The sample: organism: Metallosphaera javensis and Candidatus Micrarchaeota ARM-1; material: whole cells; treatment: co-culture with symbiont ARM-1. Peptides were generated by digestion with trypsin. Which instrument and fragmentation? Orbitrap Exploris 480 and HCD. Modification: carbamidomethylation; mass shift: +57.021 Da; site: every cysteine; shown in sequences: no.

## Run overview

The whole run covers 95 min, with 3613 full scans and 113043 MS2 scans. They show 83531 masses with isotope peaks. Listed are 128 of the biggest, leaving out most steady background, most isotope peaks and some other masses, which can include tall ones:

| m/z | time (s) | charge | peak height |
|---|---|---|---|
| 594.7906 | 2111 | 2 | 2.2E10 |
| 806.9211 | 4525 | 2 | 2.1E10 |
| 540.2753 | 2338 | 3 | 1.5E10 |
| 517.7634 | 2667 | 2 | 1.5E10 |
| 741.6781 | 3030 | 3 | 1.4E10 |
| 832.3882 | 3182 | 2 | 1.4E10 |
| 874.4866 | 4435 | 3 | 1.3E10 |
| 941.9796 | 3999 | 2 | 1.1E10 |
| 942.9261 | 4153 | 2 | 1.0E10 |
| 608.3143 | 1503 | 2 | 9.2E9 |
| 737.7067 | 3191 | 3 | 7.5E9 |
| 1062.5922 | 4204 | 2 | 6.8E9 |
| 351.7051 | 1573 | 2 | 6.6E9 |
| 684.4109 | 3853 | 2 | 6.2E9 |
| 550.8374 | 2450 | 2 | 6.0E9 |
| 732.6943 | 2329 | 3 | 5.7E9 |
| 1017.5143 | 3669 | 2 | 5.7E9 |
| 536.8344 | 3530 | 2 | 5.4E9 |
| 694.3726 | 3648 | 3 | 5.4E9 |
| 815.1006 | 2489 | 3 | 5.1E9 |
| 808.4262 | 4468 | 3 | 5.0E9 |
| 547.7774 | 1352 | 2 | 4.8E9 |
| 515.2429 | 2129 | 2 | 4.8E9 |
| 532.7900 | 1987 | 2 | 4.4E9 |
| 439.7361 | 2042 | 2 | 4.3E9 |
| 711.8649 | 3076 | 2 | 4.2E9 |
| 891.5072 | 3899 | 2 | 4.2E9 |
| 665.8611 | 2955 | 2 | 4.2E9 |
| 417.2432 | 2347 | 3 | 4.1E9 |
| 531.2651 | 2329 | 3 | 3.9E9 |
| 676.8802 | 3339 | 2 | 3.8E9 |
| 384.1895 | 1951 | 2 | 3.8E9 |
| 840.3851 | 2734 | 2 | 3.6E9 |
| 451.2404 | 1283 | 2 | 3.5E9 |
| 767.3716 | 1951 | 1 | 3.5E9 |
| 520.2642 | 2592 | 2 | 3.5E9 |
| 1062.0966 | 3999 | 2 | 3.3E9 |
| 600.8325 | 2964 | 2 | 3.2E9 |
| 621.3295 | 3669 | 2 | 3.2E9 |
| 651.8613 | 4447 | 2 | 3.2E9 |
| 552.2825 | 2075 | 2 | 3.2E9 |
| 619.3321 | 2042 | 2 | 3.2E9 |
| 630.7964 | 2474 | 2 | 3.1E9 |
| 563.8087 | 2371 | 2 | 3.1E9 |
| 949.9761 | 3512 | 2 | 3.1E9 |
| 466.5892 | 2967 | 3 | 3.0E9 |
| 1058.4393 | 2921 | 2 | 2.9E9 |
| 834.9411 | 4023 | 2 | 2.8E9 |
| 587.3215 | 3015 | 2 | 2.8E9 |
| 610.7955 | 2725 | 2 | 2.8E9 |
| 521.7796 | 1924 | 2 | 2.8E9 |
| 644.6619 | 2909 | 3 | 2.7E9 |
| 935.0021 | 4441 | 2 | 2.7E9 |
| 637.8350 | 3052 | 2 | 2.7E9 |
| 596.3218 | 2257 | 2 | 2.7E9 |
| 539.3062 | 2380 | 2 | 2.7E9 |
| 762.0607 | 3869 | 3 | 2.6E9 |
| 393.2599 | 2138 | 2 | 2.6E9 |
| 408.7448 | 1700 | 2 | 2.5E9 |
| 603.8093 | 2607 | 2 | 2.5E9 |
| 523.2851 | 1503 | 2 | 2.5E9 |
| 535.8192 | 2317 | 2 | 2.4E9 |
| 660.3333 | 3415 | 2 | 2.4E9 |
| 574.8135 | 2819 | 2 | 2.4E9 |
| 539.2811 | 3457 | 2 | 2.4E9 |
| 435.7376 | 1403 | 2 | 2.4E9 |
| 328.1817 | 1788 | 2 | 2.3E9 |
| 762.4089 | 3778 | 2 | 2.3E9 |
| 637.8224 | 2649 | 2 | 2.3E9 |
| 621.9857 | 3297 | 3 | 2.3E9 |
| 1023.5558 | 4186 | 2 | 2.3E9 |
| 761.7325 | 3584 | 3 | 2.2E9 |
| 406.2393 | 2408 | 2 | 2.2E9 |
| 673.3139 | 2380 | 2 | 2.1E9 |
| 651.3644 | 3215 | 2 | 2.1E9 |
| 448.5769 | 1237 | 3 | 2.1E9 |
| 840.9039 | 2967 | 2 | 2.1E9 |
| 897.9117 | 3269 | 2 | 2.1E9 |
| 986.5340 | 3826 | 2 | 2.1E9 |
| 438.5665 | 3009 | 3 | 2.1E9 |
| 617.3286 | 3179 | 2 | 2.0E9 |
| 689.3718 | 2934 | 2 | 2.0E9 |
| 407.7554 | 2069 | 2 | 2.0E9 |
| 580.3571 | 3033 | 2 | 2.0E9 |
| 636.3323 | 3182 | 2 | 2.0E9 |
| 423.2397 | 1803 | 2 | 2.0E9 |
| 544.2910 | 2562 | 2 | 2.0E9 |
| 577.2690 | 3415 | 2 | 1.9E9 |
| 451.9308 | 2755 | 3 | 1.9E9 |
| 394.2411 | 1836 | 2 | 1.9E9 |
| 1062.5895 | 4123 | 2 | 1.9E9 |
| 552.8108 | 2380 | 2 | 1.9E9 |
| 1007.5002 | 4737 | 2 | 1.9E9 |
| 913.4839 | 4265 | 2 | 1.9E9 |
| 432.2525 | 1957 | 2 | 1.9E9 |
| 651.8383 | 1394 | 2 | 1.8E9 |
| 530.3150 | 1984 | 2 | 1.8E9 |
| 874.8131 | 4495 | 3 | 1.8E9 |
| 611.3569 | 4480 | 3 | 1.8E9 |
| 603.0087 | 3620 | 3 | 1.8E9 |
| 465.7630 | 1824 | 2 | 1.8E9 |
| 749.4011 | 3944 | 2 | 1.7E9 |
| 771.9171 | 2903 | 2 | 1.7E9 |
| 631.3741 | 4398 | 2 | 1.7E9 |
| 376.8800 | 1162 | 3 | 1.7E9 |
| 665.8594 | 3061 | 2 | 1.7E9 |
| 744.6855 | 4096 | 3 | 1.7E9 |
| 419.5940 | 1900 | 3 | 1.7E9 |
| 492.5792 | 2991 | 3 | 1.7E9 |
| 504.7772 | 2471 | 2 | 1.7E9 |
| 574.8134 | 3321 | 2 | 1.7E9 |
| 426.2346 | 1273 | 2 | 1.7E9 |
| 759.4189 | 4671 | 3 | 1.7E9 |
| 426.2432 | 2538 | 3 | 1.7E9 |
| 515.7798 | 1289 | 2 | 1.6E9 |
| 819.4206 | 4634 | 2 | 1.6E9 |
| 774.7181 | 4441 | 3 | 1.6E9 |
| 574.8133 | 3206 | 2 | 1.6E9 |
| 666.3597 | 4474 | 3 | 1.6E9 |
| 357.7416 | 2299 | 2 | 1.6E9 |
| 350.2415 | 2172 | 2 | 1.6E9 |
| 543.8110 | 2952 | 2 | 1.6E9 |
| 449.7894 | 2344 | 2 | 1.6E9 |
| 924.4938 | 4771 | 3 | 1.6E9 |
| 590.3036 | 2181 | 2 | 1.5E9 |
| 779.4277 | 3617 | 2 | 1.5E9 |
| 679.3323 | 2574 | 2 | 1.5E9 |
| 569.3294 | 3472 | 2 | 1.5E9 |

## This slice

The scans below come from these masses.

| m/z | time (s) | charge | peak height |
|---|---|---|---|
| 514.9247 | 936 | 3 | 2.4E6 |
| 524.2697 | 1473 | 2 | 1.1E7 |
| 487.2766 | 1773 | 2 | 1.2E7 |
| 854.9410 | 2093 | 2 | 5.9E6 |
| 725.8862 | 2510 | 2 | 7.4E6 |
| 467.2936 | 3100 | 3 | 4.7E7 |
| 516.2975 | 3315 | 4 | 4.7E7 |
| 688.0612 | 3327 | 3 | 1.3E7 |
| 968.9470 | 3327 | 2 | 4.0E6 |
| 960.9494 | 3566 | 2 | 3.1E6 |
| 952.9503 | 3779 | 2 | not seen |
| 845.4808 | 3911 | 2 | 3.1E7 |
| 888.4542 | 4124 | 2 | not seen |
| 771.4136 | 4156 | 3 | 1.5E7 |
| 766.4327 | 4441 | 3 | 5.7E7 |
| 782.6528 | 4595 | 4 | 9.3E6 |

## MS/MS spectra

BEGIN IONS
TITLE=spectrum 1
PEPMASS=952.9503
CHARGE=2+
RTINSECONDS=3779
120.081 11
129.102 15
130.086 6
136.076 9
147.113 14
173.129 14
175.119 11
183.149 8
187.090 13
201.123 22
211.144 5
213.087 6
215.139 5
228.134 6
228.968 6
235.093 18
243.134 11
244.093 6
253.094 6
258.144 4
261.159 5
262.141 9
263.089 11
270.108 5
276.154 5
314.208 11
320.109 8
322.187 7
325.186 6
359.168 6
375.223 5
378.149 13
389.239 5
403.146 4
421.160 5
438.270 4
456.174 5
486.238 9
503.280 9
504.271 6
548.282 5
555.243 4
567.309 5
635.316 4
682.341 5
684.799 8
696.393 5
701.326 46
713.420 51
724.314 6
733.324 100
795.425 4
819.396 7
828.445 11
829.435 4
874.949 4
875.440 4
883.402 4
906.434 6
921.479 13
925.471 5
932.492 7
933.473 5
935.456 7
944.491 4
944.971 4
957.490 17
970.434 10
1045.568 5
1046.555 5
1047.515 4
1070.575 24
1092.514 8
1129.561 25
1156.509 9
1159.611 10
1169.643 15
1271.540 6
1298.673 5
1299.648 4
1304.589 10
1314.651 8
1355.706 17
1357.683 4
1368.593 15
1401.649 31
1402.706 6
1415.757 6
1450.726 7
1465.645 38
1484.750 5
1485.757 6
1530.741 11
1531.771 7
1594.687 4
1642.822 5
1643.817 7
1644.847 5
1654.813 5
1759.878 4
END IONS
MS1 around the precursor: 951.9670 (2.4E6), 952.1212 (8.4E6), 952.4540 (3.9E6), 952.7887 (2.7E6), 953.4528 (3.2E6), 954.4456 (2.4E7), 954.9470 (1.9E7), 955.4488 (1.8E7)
Peptide: MMGTEGEVIEDPLNLEK (high)
Marked peaks: [(713.420, "y6"), (1070.575, "y9"), (235.093, "a2"), (1355.706, "y12"), (957.490, "y8"), (129.102, "y1-H2O"), (1169.643, "y10"), (147.113, "y1"), (263.089, "b2"), (828.445, "y7"), (503.280, "y4"), (320.109, "b3"), (1643.817, "y15+i"), (1271.540, "b12-H2O"), (1485.757, "y13+i"), (130.086, "y1-NH3"), (325.186, "internal PLN"), (421.160, "b4"), (1484.750, "y13"), (1642.822, "y15"), (696.393, "y6-NH3"), (276.154, "y2"), (389.239, "y3"), (1298.673, "y11"), (403.146, "b4-H2O"), (438.270, "internal PLNL"), (258.144, "y2-H2O")]

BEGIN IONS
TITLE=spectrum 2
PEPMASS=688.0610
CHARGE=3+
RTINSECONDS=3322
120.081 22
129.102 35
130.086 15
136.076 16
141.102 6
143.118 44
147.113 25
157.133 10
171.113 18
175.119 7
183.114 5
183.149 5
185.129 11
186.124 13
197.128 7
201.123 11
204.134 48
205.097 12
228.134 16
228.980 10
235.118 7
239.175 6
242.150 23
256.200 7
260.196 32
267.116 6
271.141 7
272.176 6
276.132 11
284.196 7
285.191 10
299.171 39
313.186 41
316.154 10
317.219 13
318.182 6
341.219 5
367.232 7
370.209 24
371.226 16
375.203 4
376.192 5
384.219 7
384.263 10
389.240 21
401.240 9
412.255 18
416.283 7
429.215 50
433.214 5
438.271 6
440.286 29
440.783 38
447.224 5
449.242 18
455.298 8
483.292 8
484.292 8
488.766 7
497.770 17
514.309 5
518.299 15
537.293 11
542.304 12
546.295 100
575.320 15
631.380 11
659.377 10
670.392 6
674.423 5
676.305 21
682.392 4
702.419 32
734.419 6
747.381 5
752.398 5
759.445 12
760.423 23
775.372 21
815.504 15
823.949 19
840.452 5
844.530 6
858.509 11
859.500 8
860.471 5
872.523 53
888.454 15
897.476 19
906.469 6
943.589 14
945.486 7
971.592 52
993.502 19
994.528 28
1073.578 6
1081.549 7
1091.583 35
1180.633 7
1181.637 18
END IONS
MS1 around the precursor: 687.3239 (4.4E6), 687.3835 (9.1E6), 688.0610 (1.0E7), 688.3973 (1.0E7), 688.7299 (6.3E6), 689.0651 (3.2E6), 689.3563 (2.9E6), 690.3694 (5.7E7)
Peptide: IK[Methyl]FDLAIGVPPHTGADVIGK (fairly high)
Marked peaks: [(546.295, "y11(2+)"), (872.523, "b8"), (971.592, "b9"), (204.134, "y2"), (1091.583, "y11"), (129.102, "y1-H2O"), (702.419, "b6"), (994.528, "y10"), (147.113, "y1"), (760.423, "y8"), (242.150, "internal AIG"), (120.081, "Imm-F"), (823.949, "b16(2+)"), (897.476, "y9"), (449.242, "y9(2+)"), (497.770, "y10(2+)"), (130.086, "y1-NH3"), (815.504, "b7"), (518.299, "b4"), (186.124, "y2-H2O"), (317.219, "y3"), (631.380, "b5"), (537.293, "y11-H2O(2+)"), (659.377, "y7"), (367.232, "internal IGVP"), (488.766, "y10-H2O(2+)"), (256.200, "b2"), (416.283, "y4"), (844.530, "a8"), (1073.578, "y11-H2O"), (239.175, "b2-NH3"), (674.423, "a6"), (341.219, "internal AIGV"), (447.224, "internal FDLA"), (682.392, "parent-NH3(3+)")]

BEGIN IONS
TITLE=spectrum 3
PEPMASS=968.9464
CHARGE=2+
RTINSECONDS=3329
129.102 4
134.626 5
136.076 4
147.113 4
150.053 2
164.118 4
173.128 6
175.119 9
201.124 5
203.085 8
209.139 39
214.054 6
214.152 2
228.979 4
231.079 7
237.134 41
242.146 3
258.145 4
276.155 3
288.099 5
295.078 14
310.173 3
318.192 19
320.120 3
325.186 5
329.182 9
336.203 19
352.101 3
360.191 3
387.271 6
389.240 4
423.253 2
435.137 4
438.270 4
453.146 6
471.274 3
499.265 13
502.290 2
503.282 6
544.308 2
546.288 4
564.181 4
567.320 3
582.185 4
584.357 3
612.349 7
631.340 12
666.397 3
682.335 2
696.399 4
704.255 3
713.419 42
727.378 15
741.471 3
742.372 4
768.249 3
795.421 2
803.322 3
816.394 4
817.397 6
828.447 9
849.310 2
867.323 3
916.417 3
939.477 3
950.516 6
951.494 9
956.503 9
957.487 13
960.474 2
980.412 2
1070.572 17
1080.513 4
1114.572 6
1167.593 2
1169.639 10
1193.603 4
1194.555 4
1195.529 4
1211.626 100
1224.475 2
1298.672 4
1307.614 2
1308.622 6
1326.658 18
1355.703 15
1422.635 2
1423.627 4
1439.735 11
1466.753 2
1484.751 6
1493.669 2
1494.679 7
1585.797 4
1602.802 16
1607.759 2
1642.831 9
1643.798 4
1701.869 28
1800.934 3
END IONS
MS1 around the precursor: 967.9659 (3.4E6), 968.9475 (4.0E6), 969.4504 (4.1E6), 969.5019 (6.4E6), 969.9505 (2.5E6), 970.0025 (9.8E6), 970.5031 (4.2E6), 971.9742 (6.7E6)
Against scan 1, this peptide measures about 31.99 Da heavier. The peaks in common include scan 1's y6, y7, y8, y9, y10, y11, y12 and y13. Shifted by that mass: that scan's b2 to 295.078, b3 to 352.101, b4 to 453.146.
Peptide: M[Oxidation]M[Oxidation]GTEGEVIEDPLNLEK (high)
Marked peaks: [(713.419, "y6"), (1070.572, "y9"), (1355.703, "y12"), (295.078, "b2"), (957.487, "y8"), (1169.639, "y10"), (828.447, "y7"), (231.079, "b2-CH4SO"), (503.282, "y4"), (453.146, "b4"), (1484.751, "y13"), (325.186, "internal PLN"), (288.099, "b3-CH4SO"), (389.240, "y3"), (147.113, "y1"), (435.137, "b4-H2O"), (1298.672, "y11"), (438.270, "internal PLNL"), (258.145, "y2-H2O"), (129.102, "y1-H2O"), (564.181, "b5-H2O"), (696.399, "y6-NH3"), (582.185, "b5"), (1585.797, "y14"), (276.155, "y2"), (867.323, "b8"), (939.477, "y8-H2O"), (352.101, "b3"), (704.255, "b7-CH4SO"), (803.322, "b8-CH4SO"), (768.249, "b7"), (849.310, "b8-H2O"), (980.412, "b9"), (1224.475, "b11")]

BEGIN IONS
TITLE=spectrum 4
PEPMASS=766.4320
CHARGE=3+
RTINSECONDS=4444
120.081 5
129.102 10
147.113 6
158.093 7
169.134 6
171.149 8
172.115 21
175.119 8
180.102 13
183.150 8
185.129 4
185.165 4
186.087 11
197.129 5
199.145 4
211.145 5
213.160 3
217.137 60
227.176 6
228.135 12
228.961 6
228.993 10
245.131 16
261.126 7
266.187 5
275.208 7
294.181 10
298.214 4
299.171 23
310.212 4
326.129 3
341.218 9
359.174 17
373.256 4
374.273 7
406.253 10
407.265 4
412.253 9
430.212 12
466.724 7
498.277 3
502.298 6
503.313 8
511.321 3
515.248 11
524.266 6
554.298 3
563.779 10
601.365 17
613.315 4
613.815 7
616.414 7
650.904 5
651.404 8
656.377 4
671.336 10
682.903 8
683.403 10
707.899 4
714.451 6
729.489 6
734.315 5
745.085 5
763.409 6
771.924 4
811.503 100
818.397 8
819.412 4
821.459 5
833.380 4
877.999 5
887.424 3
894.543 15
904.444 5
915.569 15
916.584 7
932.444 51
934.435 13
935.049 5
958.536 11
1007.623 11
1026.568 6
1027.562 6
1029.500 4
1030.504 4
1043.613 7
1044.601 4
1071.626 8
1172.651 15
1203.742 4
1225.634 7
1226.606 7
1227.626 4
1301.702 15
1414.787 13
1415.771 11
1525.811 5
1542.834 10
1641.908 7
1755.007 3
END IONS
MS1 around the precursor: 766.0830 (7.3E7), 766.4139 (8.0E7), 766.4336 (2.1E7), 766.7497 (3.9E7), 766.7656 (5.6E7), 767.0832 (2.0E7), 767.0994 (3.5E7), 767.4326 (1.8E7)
Peptide: VVGMHFFNPPVLMPLVEIVR with an M+3 precursor (low)
Marked peaks: [(932.444, "b8"), (515.248, "b9(2+)"), (563.779, "b10(2+)"), (671.336, "b6"), (175.119, "y1"), (171.149, "a2"), (818.397, "b7"), (158.093, "y1-NH3"), (466.724, "b8(2+)"), (1225.634, "b11"), (613.815, "b11(2+)+i"), (524.266, "b5"), (120.081, "Imm-F"), (199.145, "b2"), (1030.504, "b9+i"), (613.315, "b11(2+)"), (1029.500, "b9")]

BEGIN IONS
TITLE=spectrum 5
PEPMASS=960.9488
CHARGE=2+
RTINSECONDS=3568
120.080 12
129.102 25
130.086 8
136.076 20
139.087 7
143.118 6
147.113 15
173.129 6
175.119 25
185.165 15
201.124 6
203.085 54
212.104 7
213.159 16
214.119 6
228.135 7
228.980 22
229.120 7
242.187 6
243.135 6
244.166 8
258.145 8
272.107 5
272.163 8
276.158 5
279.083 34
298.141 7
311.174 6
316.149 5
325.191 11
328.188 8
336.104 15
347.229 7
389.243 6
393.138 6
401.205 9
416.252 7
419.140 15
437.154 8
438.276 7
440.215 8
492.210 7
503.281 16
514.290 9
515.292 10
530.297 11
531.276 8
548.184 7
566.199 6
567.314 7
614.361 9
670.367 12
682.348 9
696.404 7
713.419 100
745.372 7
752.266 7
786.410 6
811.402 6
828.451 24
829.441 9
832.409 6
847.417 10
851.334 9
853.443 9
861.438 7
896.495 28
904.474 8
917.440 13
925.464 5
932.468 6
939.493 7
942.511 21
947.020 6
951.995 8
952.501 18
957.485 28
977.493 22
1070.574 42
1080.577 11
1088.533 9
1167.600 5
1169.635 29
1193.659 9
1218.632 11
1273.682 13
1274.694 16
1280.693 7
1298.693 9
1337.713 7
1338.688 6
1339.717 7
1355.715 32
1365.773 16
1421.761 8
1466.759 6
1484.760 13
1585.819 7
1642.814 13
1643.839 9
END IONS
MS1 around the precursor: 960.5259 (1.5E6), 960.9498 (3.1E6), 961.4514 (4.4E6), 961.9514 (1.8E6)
Relative to scan 3, this peptide measures about 16.00 Da lighter. The peaks in common include scan 3's y7, y8, y9, y10, y11, y12, y13 and y14. Shifted by that mass: that scan's b2 to 279.083, b3 to 336.104, b4 to 437.154, b5 to 566.199, b7 to 752.266.
Peptide: MM[Oxidation]GTEGEVIEDPLNLEK (low); M[Oxidation]MGTEGEVIEDPLNLEK (low)
The site of the modification is ambiguous.
Marked peaks (first sequence): [(713.419, "y6"), (1070.574, "y9"), (279.083, "b2"), (1355.715, "y12"), (1169.635, "y10"), (957.485, "y8"), (129.102, "y1-H2O"), (828.451, "y7"), (213.159, "internal VI"), (503.281, "y4"), (419.140, "b4-H2O"), (336.104, "b3"), (147.113, "y1"), (185.165, "internal VI-CO"), (1484.760, "y13"), (1642.814, "y15"), (325.191, "internal PLN"), (1298.693, "y11"), (851.334, "b8"), (258.145, "y2-H2O"), (437.154, "b4"), (130.086, "y1-NH3"), (440.215, "internal DPLN"), (1585.819, "y14"), (696.404, "y6-NH3"), (752.266, "b7"), (548.184, "b5-H2O"), (1280.693, "y11-H2O"), (229.120, "internal EV"), (567.314, "internal PLNLE"), (1337.713, "y12-H2O"), (228.135, "internal LN"), (939.493, "y8-H2O"), (438.276, "internal PLNL"), (389.243, "y3"), (566.199, "b5"), (201.124, "internal EV-CO"), (1466.759, "y13-H2O"), (1338.688, "y12-NH3"), (243.135, "internal IE"), (276.158, "y2"), (272.107, "b3-CH4SO")]

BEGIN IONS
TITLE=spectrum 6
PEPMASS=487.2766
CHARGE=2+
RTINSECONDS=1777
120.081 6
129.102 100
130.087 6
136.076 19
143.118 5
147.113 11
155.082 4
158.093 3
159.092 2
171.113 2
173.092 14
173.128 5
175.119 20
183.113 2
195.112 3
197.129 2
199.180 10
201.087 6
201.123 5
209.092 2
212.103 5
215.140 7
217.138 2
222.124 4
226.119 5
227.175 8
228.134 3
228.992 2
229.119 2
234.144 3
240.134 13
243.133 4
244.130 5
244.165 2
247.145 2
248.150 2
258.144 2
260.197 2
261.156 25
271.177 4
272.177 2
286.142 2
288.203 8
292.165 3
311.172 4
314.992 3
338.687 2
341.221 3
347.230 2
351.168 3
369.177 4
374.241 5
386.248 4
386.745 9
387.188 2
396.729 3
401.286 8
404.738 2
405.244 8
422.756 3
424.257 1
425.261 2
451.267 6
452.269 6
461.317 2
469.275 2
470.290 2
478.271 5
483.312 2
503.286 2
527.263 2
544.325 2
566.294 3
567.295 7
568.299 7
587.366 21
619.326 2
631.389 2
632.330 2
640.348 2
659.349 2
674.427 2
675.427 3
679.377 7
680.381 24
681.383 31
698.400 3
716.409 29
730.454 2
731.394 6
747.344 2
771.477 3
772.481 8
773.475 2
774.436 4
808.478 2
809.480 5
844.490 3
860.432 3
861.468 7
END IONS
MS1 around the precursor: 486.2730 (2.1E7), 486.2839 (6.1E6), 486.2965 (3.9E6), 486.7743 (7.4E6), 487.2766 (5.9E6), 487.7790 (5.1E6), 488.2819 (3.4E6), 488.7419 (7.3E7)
Peptide: EKEWILR (high)
Marked peaks: [(716.409, "y5"), (587.366, "y4"), (175.119, "y1"), (240.134, "b2-H2O"), (288.203, "y2"), (401.286, "y3"), (478.271, "parent-H2O(2+)"), (271.177, "y2-NH3"), (369.177, "b3-H2O"), (422.756, "y6(2+)"), (698.400, "y5-H2O"), (158.093, "y1-NH3"), (258.144, "b2"), (387.188, "b3"), (159.092, "Imm-W")]

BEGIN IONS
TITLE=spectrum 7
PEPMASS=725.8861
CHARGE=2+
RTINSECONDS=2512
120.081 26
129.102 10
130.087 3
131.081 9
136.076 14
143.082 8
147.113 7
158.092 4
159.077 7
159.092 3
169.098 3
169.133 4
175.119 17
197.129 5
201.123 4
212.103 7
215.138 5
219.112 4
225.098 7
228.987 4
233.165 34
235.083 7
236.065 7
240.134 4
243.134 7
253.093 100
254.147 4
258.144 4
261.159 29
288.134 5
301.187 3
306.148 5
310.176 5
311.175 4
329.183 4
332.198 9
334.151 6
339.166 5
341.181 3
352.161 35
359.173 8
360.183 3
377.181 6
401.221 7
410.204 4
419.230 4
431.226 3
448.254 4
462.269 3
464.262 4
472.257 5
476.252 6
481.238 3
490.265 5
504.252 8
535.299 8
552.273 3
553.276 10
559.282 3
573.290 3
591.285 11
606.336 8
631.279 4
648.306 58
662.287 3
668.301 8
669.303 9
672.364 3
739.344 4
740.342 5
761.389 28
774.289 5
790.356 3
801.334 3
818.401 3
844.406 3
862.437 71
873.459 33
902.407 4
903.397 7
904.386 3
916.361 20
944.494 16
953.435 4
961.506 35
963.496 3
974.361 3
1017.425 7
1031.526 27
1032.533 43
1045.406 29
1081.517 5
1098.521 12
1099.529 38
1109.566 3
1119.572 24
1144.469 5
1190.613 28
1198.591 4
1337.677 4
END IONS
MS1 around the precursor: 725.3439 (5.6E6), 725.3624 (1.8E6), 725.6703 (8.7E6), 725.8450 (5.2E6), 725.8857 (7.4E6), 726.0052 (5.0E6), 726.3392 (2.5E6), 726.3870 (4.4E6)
Peptide: IFASAVTIGSGGSAGR (high)
Marked peaks: [(862.437, "y10"), (648.306, "y8"), (1032.533, "y12"), (961.506, "y11"), (233.165, "a2"), (261.159, "b2"), (761.389, "y9"), (1190.613, "y14"), (120.081, "Imm-F"), (1119.572, "y13"), (175.119, "y1"), (591.285, "y7"), (131.081, "internal AS-CO"), (332.198, "b3"), (504.252, "y6"), (401.221, "b4-H2O"), (159.077, "internal AS"), (377.181, "internal FASA"), (472.257, "b5-H2O"), (197.129, "internal TI-H2O"), (490.265, "b5"), (215.138, "internal TI"), (631.279, "y8-NH3"), (329.183, "internal ASAV"), (258.144, "internal SAV"), (240.134, "internal SAV-H2O"), (158.092, "y1-NH3"), (201.123, "internal VT"), (219.112, "internal FA"), (419.230, "b4"), (1337.677, "y15"), (462.269, "a5")]

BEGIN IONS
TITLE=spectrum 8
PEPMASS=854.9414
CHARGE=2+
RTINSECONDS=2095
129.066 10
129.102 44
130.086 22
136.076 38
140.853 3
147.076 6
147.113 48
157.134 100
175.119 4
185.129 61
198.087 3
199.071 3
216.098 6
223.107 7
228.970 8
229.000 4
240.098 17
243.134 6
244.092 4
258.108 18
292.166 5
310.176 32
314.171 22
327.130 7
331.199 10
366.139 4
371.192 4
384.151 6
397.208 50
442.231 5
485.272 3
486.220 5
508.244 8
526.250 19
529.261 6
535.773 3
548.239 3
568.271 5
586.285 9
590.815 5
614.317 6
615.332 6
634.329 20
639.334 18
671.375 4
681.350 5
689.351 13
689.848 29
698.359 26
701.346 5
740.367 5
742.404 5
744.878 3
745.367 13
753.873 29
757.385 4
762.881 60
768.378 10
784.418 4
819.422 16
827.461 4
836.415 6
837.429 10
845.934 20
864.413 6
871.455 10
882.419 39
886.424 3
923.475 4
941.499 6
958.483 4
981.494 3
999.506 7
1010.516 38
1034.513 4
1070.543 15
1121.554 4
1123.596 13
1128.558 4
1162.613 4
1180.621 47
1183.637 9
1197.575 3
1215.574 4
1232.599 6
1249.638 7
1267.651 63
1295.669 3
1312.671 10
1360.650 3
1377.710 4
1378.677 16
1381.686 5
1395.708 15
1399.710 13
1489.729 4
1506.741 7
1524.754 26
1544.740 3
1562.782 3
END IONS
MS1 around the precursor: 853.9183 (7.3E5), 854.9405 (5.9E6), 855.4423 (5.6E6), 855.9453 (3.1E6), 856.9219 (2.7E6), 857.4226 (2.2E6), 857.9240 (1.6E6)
Peptide: no reliable match

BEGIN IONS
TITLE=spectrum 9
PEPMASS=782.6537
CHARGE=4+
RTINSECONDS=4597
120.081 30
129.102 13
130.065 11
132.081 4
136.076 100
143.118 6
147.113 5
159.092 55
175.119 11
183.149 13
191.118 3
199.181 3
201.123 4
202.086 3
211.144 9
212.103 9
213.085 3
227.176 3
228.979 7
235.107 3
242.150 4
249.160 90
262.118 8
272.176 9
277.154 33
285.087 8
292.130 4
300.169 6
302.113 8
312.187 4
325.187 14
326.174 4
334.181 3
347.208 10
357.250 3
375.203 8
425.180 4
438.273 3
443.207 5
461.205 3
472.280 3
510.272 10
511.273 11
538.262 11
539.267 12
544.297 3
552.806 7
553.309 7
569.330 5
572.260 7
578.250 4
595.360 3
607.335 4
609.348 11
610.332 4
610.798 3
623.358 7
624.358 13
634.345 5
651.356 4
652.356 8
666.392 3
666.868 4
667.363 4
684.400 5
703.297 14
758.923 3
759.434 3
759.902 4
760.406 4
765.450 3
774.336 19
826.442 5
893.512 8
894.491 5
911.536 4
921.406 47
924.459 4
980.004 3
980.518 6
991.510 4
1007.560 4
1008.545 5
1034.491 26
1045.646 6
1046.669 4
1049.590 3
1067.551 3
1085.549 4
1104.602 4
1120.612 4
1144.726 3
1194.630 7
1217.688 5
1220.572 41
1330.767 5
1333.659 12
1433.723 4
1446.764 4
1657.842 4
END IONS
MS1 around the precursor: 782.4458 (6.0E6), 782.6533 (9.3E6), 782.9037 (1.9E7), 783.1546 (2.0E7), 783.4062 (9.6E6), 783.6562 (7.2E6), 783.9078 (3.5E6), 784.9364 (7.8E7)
Peptide: YIWDPITEKPLNPNLIWIFAMEMHR (high)
Marked peaks: [(136.076, "Imm-Y"), (249.160, "a2"), (159.092, "Imm-W"), (921.406, "y7"), (1220.572, "y9"), (277.154, "b2"), (120.081, "Imm-F"), (1034.491, "y8"), (774.336, "y6"), (703.297, "y5"), (325.187, "internal PLN"), (183.149, "internal PI-CO"), (1333.659, "y10"), (175.119, "y1"), (272.176, "internal IW-CO"), (211.144, "internal PI"), (212.103, "internal NP"), (302.113, "internal WD"), (572.260, "y4"), (300.169, "internal IW"), (569.330, "internal PITEK"), (991.510, "y16(2+)"), (326.174, "internal DPI"), (1657.842, "y13"), (578.250, "b4"), (1446.764, "y11"), (438.273, "internal PNLI"), (610.798, "y9(2+)"), (472.280, "internal ITEK"), (461.205, "y7(2+)"), (227.176, "internal LI"), (199.181, "internal LI-CO"), (235.107, "y5(3+)"), (213.085, "internal DP")]

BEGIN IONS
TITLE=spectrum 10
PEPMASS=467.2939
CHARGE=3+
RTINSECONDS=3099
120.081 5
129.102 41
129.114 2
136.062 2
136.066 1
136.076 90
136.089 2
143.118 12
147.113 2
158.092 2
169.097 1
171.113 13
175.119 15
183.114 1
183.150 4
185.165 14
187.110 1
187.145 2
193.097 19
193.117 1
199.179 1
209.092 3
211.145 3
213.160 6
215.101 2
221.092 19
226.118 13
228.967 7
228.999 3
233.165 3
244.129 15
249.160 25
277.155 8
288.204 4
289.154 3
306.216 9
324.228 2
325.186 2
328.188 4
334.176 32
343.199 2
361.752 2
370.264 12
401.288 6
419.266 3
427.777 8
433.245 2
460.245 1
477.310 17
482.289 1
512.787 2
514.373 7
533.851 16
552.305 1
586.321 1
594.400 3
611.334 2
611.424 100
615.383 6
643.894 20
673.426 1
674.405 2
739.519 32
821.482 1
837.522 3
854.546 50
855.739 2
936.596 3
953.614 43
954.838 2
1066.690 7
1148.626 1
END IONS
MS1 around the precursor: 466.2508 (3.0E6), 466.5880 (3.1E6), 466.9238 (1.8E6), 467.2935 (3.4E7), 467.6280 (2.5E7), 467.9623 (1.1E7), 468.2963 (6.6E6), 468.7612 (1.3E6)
Peptide: LGYIVDKPLLLR (high)
Marked peaks: [(611.424, "y5"), (136.076, "Imm-Y"), (854.546, "y7"), (953.614, "y8"), (739.519, "y6"), (334.176, "b3"), (249.160, "internal YI-CO"), (643.894, "y11(2+)"), (193.097, "internal GY-CO"), (221.092, "internal GY"), (477.310, "y8(2+)"), (533.851, "y9(2+)"), (175.119, "y1"), (244.129, "internal DK"), (185.165, "internal IV-CO"), (171.113, "b2"), (370.264, "y6(2+)"), (143.118, "a2"), (306.216, "y5(2+)"), (427.777, "y7(2+)"), (277.155, "internal YI"), (514.373, "y4"), (1066.690, "y9"), (401.288, "y3"), (213.160, "internal IV"), (615.383, "y10(2+)"), (328.188, "internal IVD"), (288.204, "y2"), (183.150, "internal PL-CO"), (936.596, "y8-NH3"), (594.400, "y5-NH3"), (419.266, "y7-NH3(2+)"), (211.145, "internal PL"), (837.522, "y7-NH3"), (136.089, "y2-NH3(2+)"), (343.199, "internal VDK"), (129.114, "Imm-R"), (433.245, "internal GYIV"), (361.752, "y6-NH3(2+)"), (324.228, "internal PLL"), (158.092, "y1-NH3"), (215.101, "internal VD"), (187.110, "internal VD-CO")]

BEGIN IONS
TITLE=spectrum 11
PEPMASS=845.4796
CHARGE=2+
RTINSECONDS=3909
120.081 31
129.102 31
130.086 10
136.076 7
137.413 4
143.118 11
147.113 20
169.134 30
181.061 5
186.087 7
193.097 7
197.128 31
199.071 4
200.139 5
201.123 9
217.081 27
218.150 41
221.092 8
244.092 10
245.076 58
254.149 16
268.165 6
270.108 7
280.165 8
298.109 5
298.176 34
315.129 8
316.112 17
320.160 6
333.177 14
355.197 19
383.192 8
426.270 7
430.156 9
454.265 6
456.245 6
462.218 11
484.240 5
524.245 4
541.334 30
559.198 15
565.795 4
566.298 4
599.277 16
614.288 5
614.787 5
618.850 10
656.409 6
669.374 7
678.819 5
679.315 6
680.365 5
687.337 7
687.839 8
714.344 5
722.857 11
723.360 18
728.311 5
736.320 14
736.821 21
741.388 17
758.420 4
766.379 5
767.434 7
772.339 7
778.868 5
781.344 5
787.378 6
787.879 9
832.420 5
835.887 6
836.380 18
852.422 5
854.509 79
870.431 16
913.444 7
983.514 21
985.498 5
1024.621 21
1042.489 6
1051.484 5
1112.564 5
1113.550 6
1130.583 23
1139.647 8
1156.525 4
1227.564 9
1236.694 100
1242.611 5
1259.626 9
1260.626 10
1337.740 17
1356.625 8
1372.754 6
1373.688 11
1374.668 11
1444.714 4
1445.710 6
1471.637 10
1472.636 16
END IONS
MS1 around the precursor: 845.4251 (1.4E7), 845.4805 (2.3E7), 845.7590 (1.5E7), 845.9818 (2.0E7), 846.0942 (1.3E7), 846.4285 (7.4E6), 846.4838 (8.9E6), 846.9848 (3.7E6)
Peptide: GVPVTPDGIPTPALLSR (high)
Marked peaks: [(1236.694, "y12"), (854.509, "y8"), (298.176, "internal PVT"), (129.102, "a2"), (1024.621, "y10"), (723.360, "b8"), (1337.740, "y13"), (254.149, "b3"), (618.850, "y12(2+)"), (1139.647, "y11"), (383.192, "internal PDGI"), (280.165, "internal PVT-H2O"), (270.108, "internal PDG"), (426.270, "a5"), (669.374, "y13(2+)"), (767.434, "y15(2+)"), (454.265, "b5"), (656.409, "y6"), (268.165, "internal GIP")]

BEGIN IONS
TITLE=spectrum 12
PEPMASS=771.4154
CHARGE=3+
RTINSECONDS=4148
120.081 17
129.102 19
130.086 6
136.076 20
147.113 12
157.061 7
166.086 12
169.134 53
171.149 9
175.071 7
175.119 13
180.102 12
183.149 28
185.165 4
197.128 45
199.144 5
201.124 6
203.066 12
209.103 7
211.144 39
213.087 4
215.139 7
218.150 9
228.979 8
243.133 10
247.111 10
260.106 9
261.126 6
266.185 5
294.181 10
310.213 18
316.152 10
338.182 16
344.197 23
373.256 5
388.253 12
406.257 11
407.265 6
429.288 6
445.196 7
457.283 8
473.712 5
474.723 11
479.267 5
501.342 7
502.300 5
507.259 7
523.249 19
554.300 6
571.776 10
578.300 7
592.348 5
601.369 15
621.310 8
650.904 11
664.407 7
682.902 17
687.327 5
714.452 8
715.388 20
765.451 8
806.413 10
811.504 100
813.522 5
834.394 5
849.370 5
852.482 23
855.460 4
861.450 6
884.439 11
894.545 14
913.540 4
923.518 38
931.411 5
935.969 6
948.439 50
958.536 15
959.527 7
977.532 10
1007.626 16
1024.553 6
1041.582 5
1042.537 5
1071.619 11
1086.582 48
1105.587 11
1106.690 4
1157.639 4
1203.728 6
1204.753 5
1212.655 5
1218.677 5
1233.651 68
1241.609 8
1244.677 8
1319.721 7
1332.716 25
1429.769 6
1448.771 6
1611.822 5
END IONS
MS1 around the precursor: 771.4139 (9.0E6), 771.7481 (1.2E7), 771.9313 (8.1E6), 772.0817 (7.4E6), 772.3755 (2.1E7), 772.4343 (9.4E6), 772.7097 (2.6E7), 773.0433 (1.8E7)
Peptide: VVGM[Oxidation]HFFNPPVLMPLVEIVR with an M+2 precursor (low); VVGMH[Oxidation]FFNPPVLMPLVEIVR with an M+2 precursor (very low)
The site of the modification is ambiguous.
Marked peaks (first sequence): [(948.439, "b8"), (523.249, "b9(2+)"), (120.081, "Imm-F"), (175.119, "y1"), (884.439, "b8-CH4SO"), (474.723, "b8(2+)"), (571.776, "b10(2+)"), (171.149, "a2"), (621.310, "b11(2+)"), (1241.609, "b11"), (834.394, "b7"), (931.411, "b8-NH3"), (687.327, "b6"), (199.144, "b2")]

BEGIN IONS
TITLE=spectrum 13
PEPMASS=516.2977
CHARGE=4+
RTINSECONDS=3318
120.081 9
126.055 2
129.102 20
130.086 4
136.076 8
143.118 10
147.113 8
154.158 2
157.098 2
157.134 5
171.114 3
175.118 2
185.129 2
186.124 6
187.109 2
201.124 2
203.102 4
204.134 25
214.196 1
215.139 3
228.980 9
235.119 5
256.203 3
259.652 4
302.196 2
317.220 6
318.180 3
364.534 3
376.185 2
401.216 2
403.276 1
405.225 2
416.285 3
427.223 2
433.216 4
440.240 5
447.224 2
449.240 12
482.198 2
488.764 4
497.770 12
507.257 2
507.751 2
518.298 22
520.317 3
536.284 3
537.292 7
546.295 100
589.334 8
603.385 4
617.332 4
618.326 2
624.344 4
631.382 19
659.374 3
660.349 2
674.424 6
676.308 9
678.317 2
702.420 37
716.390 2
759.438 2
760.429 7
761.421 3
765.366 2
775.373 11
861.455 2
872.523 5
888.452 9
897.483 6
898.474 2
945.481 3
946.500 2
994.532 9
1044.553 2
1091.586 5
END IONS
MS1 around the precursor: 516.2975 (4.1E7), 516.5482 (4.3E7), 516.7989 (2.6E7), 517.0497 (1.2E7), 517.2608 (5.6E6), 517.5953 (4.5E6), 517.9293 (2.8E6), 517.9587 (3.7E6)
The same neutral mass as scan 2, in a different charge state and at about the same time. Shared peaks include scan 2's y7, y8, y9, y9(2+), y10, y10(2+), y11 and y11(2+).
Peptide: IK[Methyl]FDLAIGVPPHTGADVIGK (fairly high)
Marked peaks: [(546.295, "y11(2+)"), (702.420, "b6"), (204.134, "y2"), (518.298, "b4"), (129.102, "y1-H2O"), (631.382, "b5"), (449.240, "y9(2+)"), (497.770, "y10(2+)"), (143.118, "internal IG-CO"), (994.532, "y10"), (120.081, "Imm-F"), (147.113, "y1"), (760.429, "y8"), (537.292, "y11-H2O(2+)"), (186.124, "y2-H2O"), (317.220, "y3"), (897.483, "y9"), (674.424, "a6"), (872.523, "b8"), (440.240, "y9-H2O(2+)"), (235.119, "internal PH"), (1091.586, "y11"), (157.134, "internal LA-CO"), (488.764, "y10-H2O(2+)"), (130.086, "y1-NH3"), (603.385, "a5"), (259.652, "b4(2+)"), (433.216, "internal PPHT"), (624.344, "y13(2+)"), (659.374, "y7"), (416.285, "y4"), (171.114, "internal IG"), (364.534, "y11(3+)"), (256.203, "b2"), (376.185, "internal FDL"), (447.224, "internal FDLA"), (157.098, "internal GV"), (187.109, "y2-NH3"), (185.129, "internal LA"), (403.276, "b3")]

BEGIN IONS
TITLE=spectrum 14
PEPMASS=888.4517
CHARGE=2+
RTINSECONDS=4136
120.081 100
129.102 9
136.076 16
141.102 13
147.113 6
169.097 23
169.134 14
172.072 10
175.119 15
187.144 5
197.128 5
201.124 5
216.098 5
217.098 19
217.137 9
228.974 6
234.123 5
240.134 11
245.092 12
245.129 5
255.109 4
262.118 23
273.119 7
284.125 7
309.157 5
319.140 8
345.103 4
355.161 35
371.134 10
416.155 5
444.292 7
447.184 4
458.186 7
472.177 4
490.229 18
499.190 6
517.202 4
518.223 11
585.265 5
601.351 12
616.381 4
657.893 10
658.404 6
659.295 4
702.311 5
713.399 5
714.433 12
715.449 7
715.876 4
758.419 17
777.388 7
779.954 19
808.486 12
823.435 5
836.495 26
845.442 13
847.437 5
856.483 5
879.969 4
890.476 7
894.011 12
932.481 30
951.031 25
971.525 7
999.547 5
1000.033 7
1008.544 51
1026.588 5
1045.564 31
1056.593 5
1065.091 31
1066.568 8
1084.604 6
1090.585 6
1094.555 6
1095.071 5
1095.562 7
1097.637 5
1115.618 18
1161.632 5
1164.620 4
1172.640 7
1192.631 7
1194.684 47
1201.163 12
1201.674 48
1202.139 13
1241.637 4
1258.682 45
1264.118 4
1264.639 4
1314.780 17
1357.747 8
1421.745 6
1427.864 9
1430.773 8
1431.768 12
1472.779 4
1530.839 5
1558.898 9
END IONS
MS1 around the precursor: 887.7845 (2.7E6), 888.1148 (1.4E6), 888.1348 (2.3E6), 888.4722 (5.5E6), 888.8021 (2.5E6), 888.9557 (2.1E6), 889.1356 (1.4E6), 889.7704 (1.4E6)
Peptide: PAADYPASLIAM[Oxidation]DAVVR (high)
Marked peaks: [(1194.684, "y12-CH4SO"), (1258.682, "y12"), (355.161, "b4"), (169.097, "b2"), (490.229, "a5"), (136.076, "Imm-Y"), (175.119, "y1"), (141.102, "a2"), (518.223, "b5"), (240.134, "b3"), (1357.747, "y13-CH4SO"), (444.292, "y4"), (777.388, "y7"), (890.476, "y8"), (1090.585, "y10"), (1421.745, "y13"), (1026.588, "y10-CH4SO"), (1161.632, "y11"), (1097.637, "y11-CH4SO"), (713.399, "y7-CH4SO"), (1472.779, "y14-CH4SO")]

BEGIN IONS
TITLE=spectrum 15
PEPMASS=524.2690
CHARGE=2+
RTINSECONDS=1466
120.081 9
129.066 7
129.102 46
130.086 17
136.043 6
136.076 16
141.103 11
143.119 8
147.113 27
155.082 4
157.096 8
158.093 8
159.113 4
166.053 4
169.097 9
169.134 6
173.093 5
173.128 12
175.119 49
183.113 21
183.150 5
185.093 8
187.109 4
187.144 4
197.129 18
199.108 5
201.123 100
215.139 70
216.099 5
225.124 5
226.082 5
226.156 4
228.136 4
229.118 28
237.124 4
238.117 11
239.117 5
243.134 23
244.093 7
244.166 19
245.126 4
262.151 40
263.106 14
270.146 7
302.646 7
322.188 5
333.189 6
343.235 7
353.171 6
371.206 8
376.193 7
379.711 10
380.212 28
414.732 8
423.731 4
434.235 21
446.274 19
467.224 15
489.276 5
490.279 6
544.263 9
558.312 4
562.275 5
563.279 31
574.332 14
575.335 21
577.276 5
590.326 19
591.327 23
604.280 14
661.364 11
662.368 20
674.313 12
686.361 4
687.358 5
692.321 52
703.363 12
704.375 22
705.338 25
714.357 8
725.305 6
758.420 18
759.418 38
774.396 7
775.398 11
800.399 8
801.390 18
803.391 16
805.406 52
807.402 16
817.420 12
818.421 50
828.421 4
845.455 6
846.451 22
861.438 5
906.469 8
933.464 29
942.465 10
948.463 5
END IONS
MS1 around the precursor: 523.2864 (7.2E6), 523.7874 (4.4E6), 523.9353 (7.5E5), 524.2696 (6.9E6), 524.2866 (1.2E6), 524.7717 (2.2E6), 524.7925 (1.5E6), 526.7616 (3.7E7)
Peptide: EIIEETGTR (high)
Marked peaks: [(215.139, "a2"), (692.321, "y6"), (805.406, "y7"), (175.119, "y1"), (563.279, "y5"), (243.134, "b2"), (434.235, "y4"), (674.313, "y6-H2O"), (158.093, "y1-NH3"), (333.189, "y3"), (225.124, "b2-H2O")]

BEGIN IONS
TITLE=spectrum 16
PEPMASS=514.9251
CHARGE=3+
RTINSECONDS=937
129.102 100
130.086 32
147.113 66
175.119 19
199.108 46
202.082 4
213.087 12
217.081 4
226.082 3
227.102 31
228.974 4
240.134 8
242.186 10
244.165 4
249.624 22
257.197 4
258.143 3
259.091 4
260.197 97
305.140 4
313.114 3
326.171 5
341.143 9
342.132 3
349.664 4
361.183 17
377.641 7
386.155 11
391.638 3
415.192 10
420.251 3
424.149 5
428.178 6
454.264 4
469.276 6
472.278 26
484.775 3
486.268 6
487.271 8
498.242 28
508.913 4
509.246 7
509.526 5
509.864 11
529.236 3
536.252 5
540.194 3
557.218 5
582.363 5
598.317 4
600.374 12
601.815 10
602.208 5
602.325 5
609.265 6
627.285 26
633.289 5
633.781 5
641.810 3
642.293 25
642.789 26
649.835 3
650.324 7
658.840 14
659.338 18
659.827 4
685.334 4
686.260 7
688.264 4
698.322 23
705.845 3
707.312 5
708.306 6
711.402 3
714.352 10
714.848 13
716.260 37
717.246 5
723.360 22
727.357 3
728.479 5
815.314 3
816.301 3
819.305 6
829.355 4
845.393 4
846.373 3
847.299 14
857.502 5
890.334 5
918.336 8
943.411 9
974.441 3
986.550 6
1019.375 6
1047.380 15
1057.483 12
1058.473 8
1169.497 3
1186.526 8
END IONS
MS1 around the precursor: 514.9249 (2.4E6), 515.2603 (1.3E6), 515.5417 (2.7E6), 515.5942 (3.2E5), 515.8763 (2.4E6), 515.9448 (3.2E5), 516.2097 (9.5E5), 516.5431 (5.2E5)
Peptide: PENSEEEKKPDIK (high)
Marked peaks: [(129.102, "y1-H2O"), (260.197, "y2"), (147.113, "y1"), (199.108, "a2"), (130.086, "y1-NH3"), (227.102, "b2"), (642.789, "b11(2+)+i"), (472.278, "y4"), (642.293, "b11(2+)"), (723.360, "y12(2+)"), (659.338, "y11(2+)+i"), (658.840, "y11(2+)"), (714.848, "y12-NH3(2+)"), (213.087, "internal PD"), (600.374, "y5"), (714.352, "y12-H2O(2+)"), (601.815, "y10(2+)"), (242.186, "y2-H2O"), (943.411, "b8"), (341.143, "b3"), (240.134, "internal EK-H2O"), (650.324, "y11-NH3(2+)"), (509.246, "parent-NH3(3+)"), (686.260, "b6"), (986.550, "y8"), (469.276, "internal KKPD"), (428.178, "b4"), (633.289, "b11-H2O(2+)"), (633.781, "b11-NH3(2+)"), (536.252, "b9(2+)"), (582.363, "y5-H2O"), (326.171, "internal PDI"), (557.218, "b5"), (857.502, "y7"), (202.082, "internal NS"), (454.264, "y4-H2O"), (257.197, "internal KK"), (217.081, "internal SE"), (259.091, "internal EE"), (815.314, "b7"), (649.835, "y11-H2O(2+)"), (420.251, "y7-H2O(2+)"), (540.194, "b5-NH3"), (484.775, "y8-H2O(2+)"), (258.143, "internal EK")]

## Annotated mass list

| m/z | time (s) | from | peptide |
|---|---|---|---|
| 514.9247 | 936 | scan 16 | PENSEEEKKPDIK |
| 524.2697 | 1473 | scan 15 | EIIEETGTR |
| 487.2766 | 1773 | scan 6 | EKEWILR |
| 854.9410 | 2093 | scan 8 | unlabelled |
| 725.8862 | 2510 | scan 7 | IFASAVTIGSGGSAGR |
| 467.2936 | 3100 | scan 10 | LGYIVDKPLLLR |
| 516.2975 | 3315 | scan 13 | IK[Methyl]FDLAIGVPPHTGADVIGK |
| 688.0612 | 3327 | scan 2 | IK[Methyl]FDLAIGVPPHTGADVIGK |
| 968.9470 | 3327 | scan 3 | M[Oxidation]M[Oxidation]GTEGEVIEDPLNLEK |
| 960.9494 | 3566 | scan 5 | MM[Oxidation]GTEGEVIEDPLNLEK (site uncertain) |
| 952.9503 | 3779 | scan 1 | MMGTEGEVIEDPLNLEK |
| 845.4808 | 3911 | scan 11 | GVPVTPDGIPTPALLSR |
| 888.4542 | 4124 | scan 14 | PAADYPASLIAM[Oxidation]DAVVR |
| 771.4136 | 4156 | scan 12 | VVGM[Oxidation]HFFNPPVLMPLVEIVR with an M+2 precursor (uncertain) |
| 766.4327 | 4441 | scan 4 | VVGMHFFNPPVLMPLVEIVR with an M+3 precursor (uncertain) |
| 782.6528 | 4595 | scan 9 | YIWDPITEKPLNPNLIWIFAMEMHR |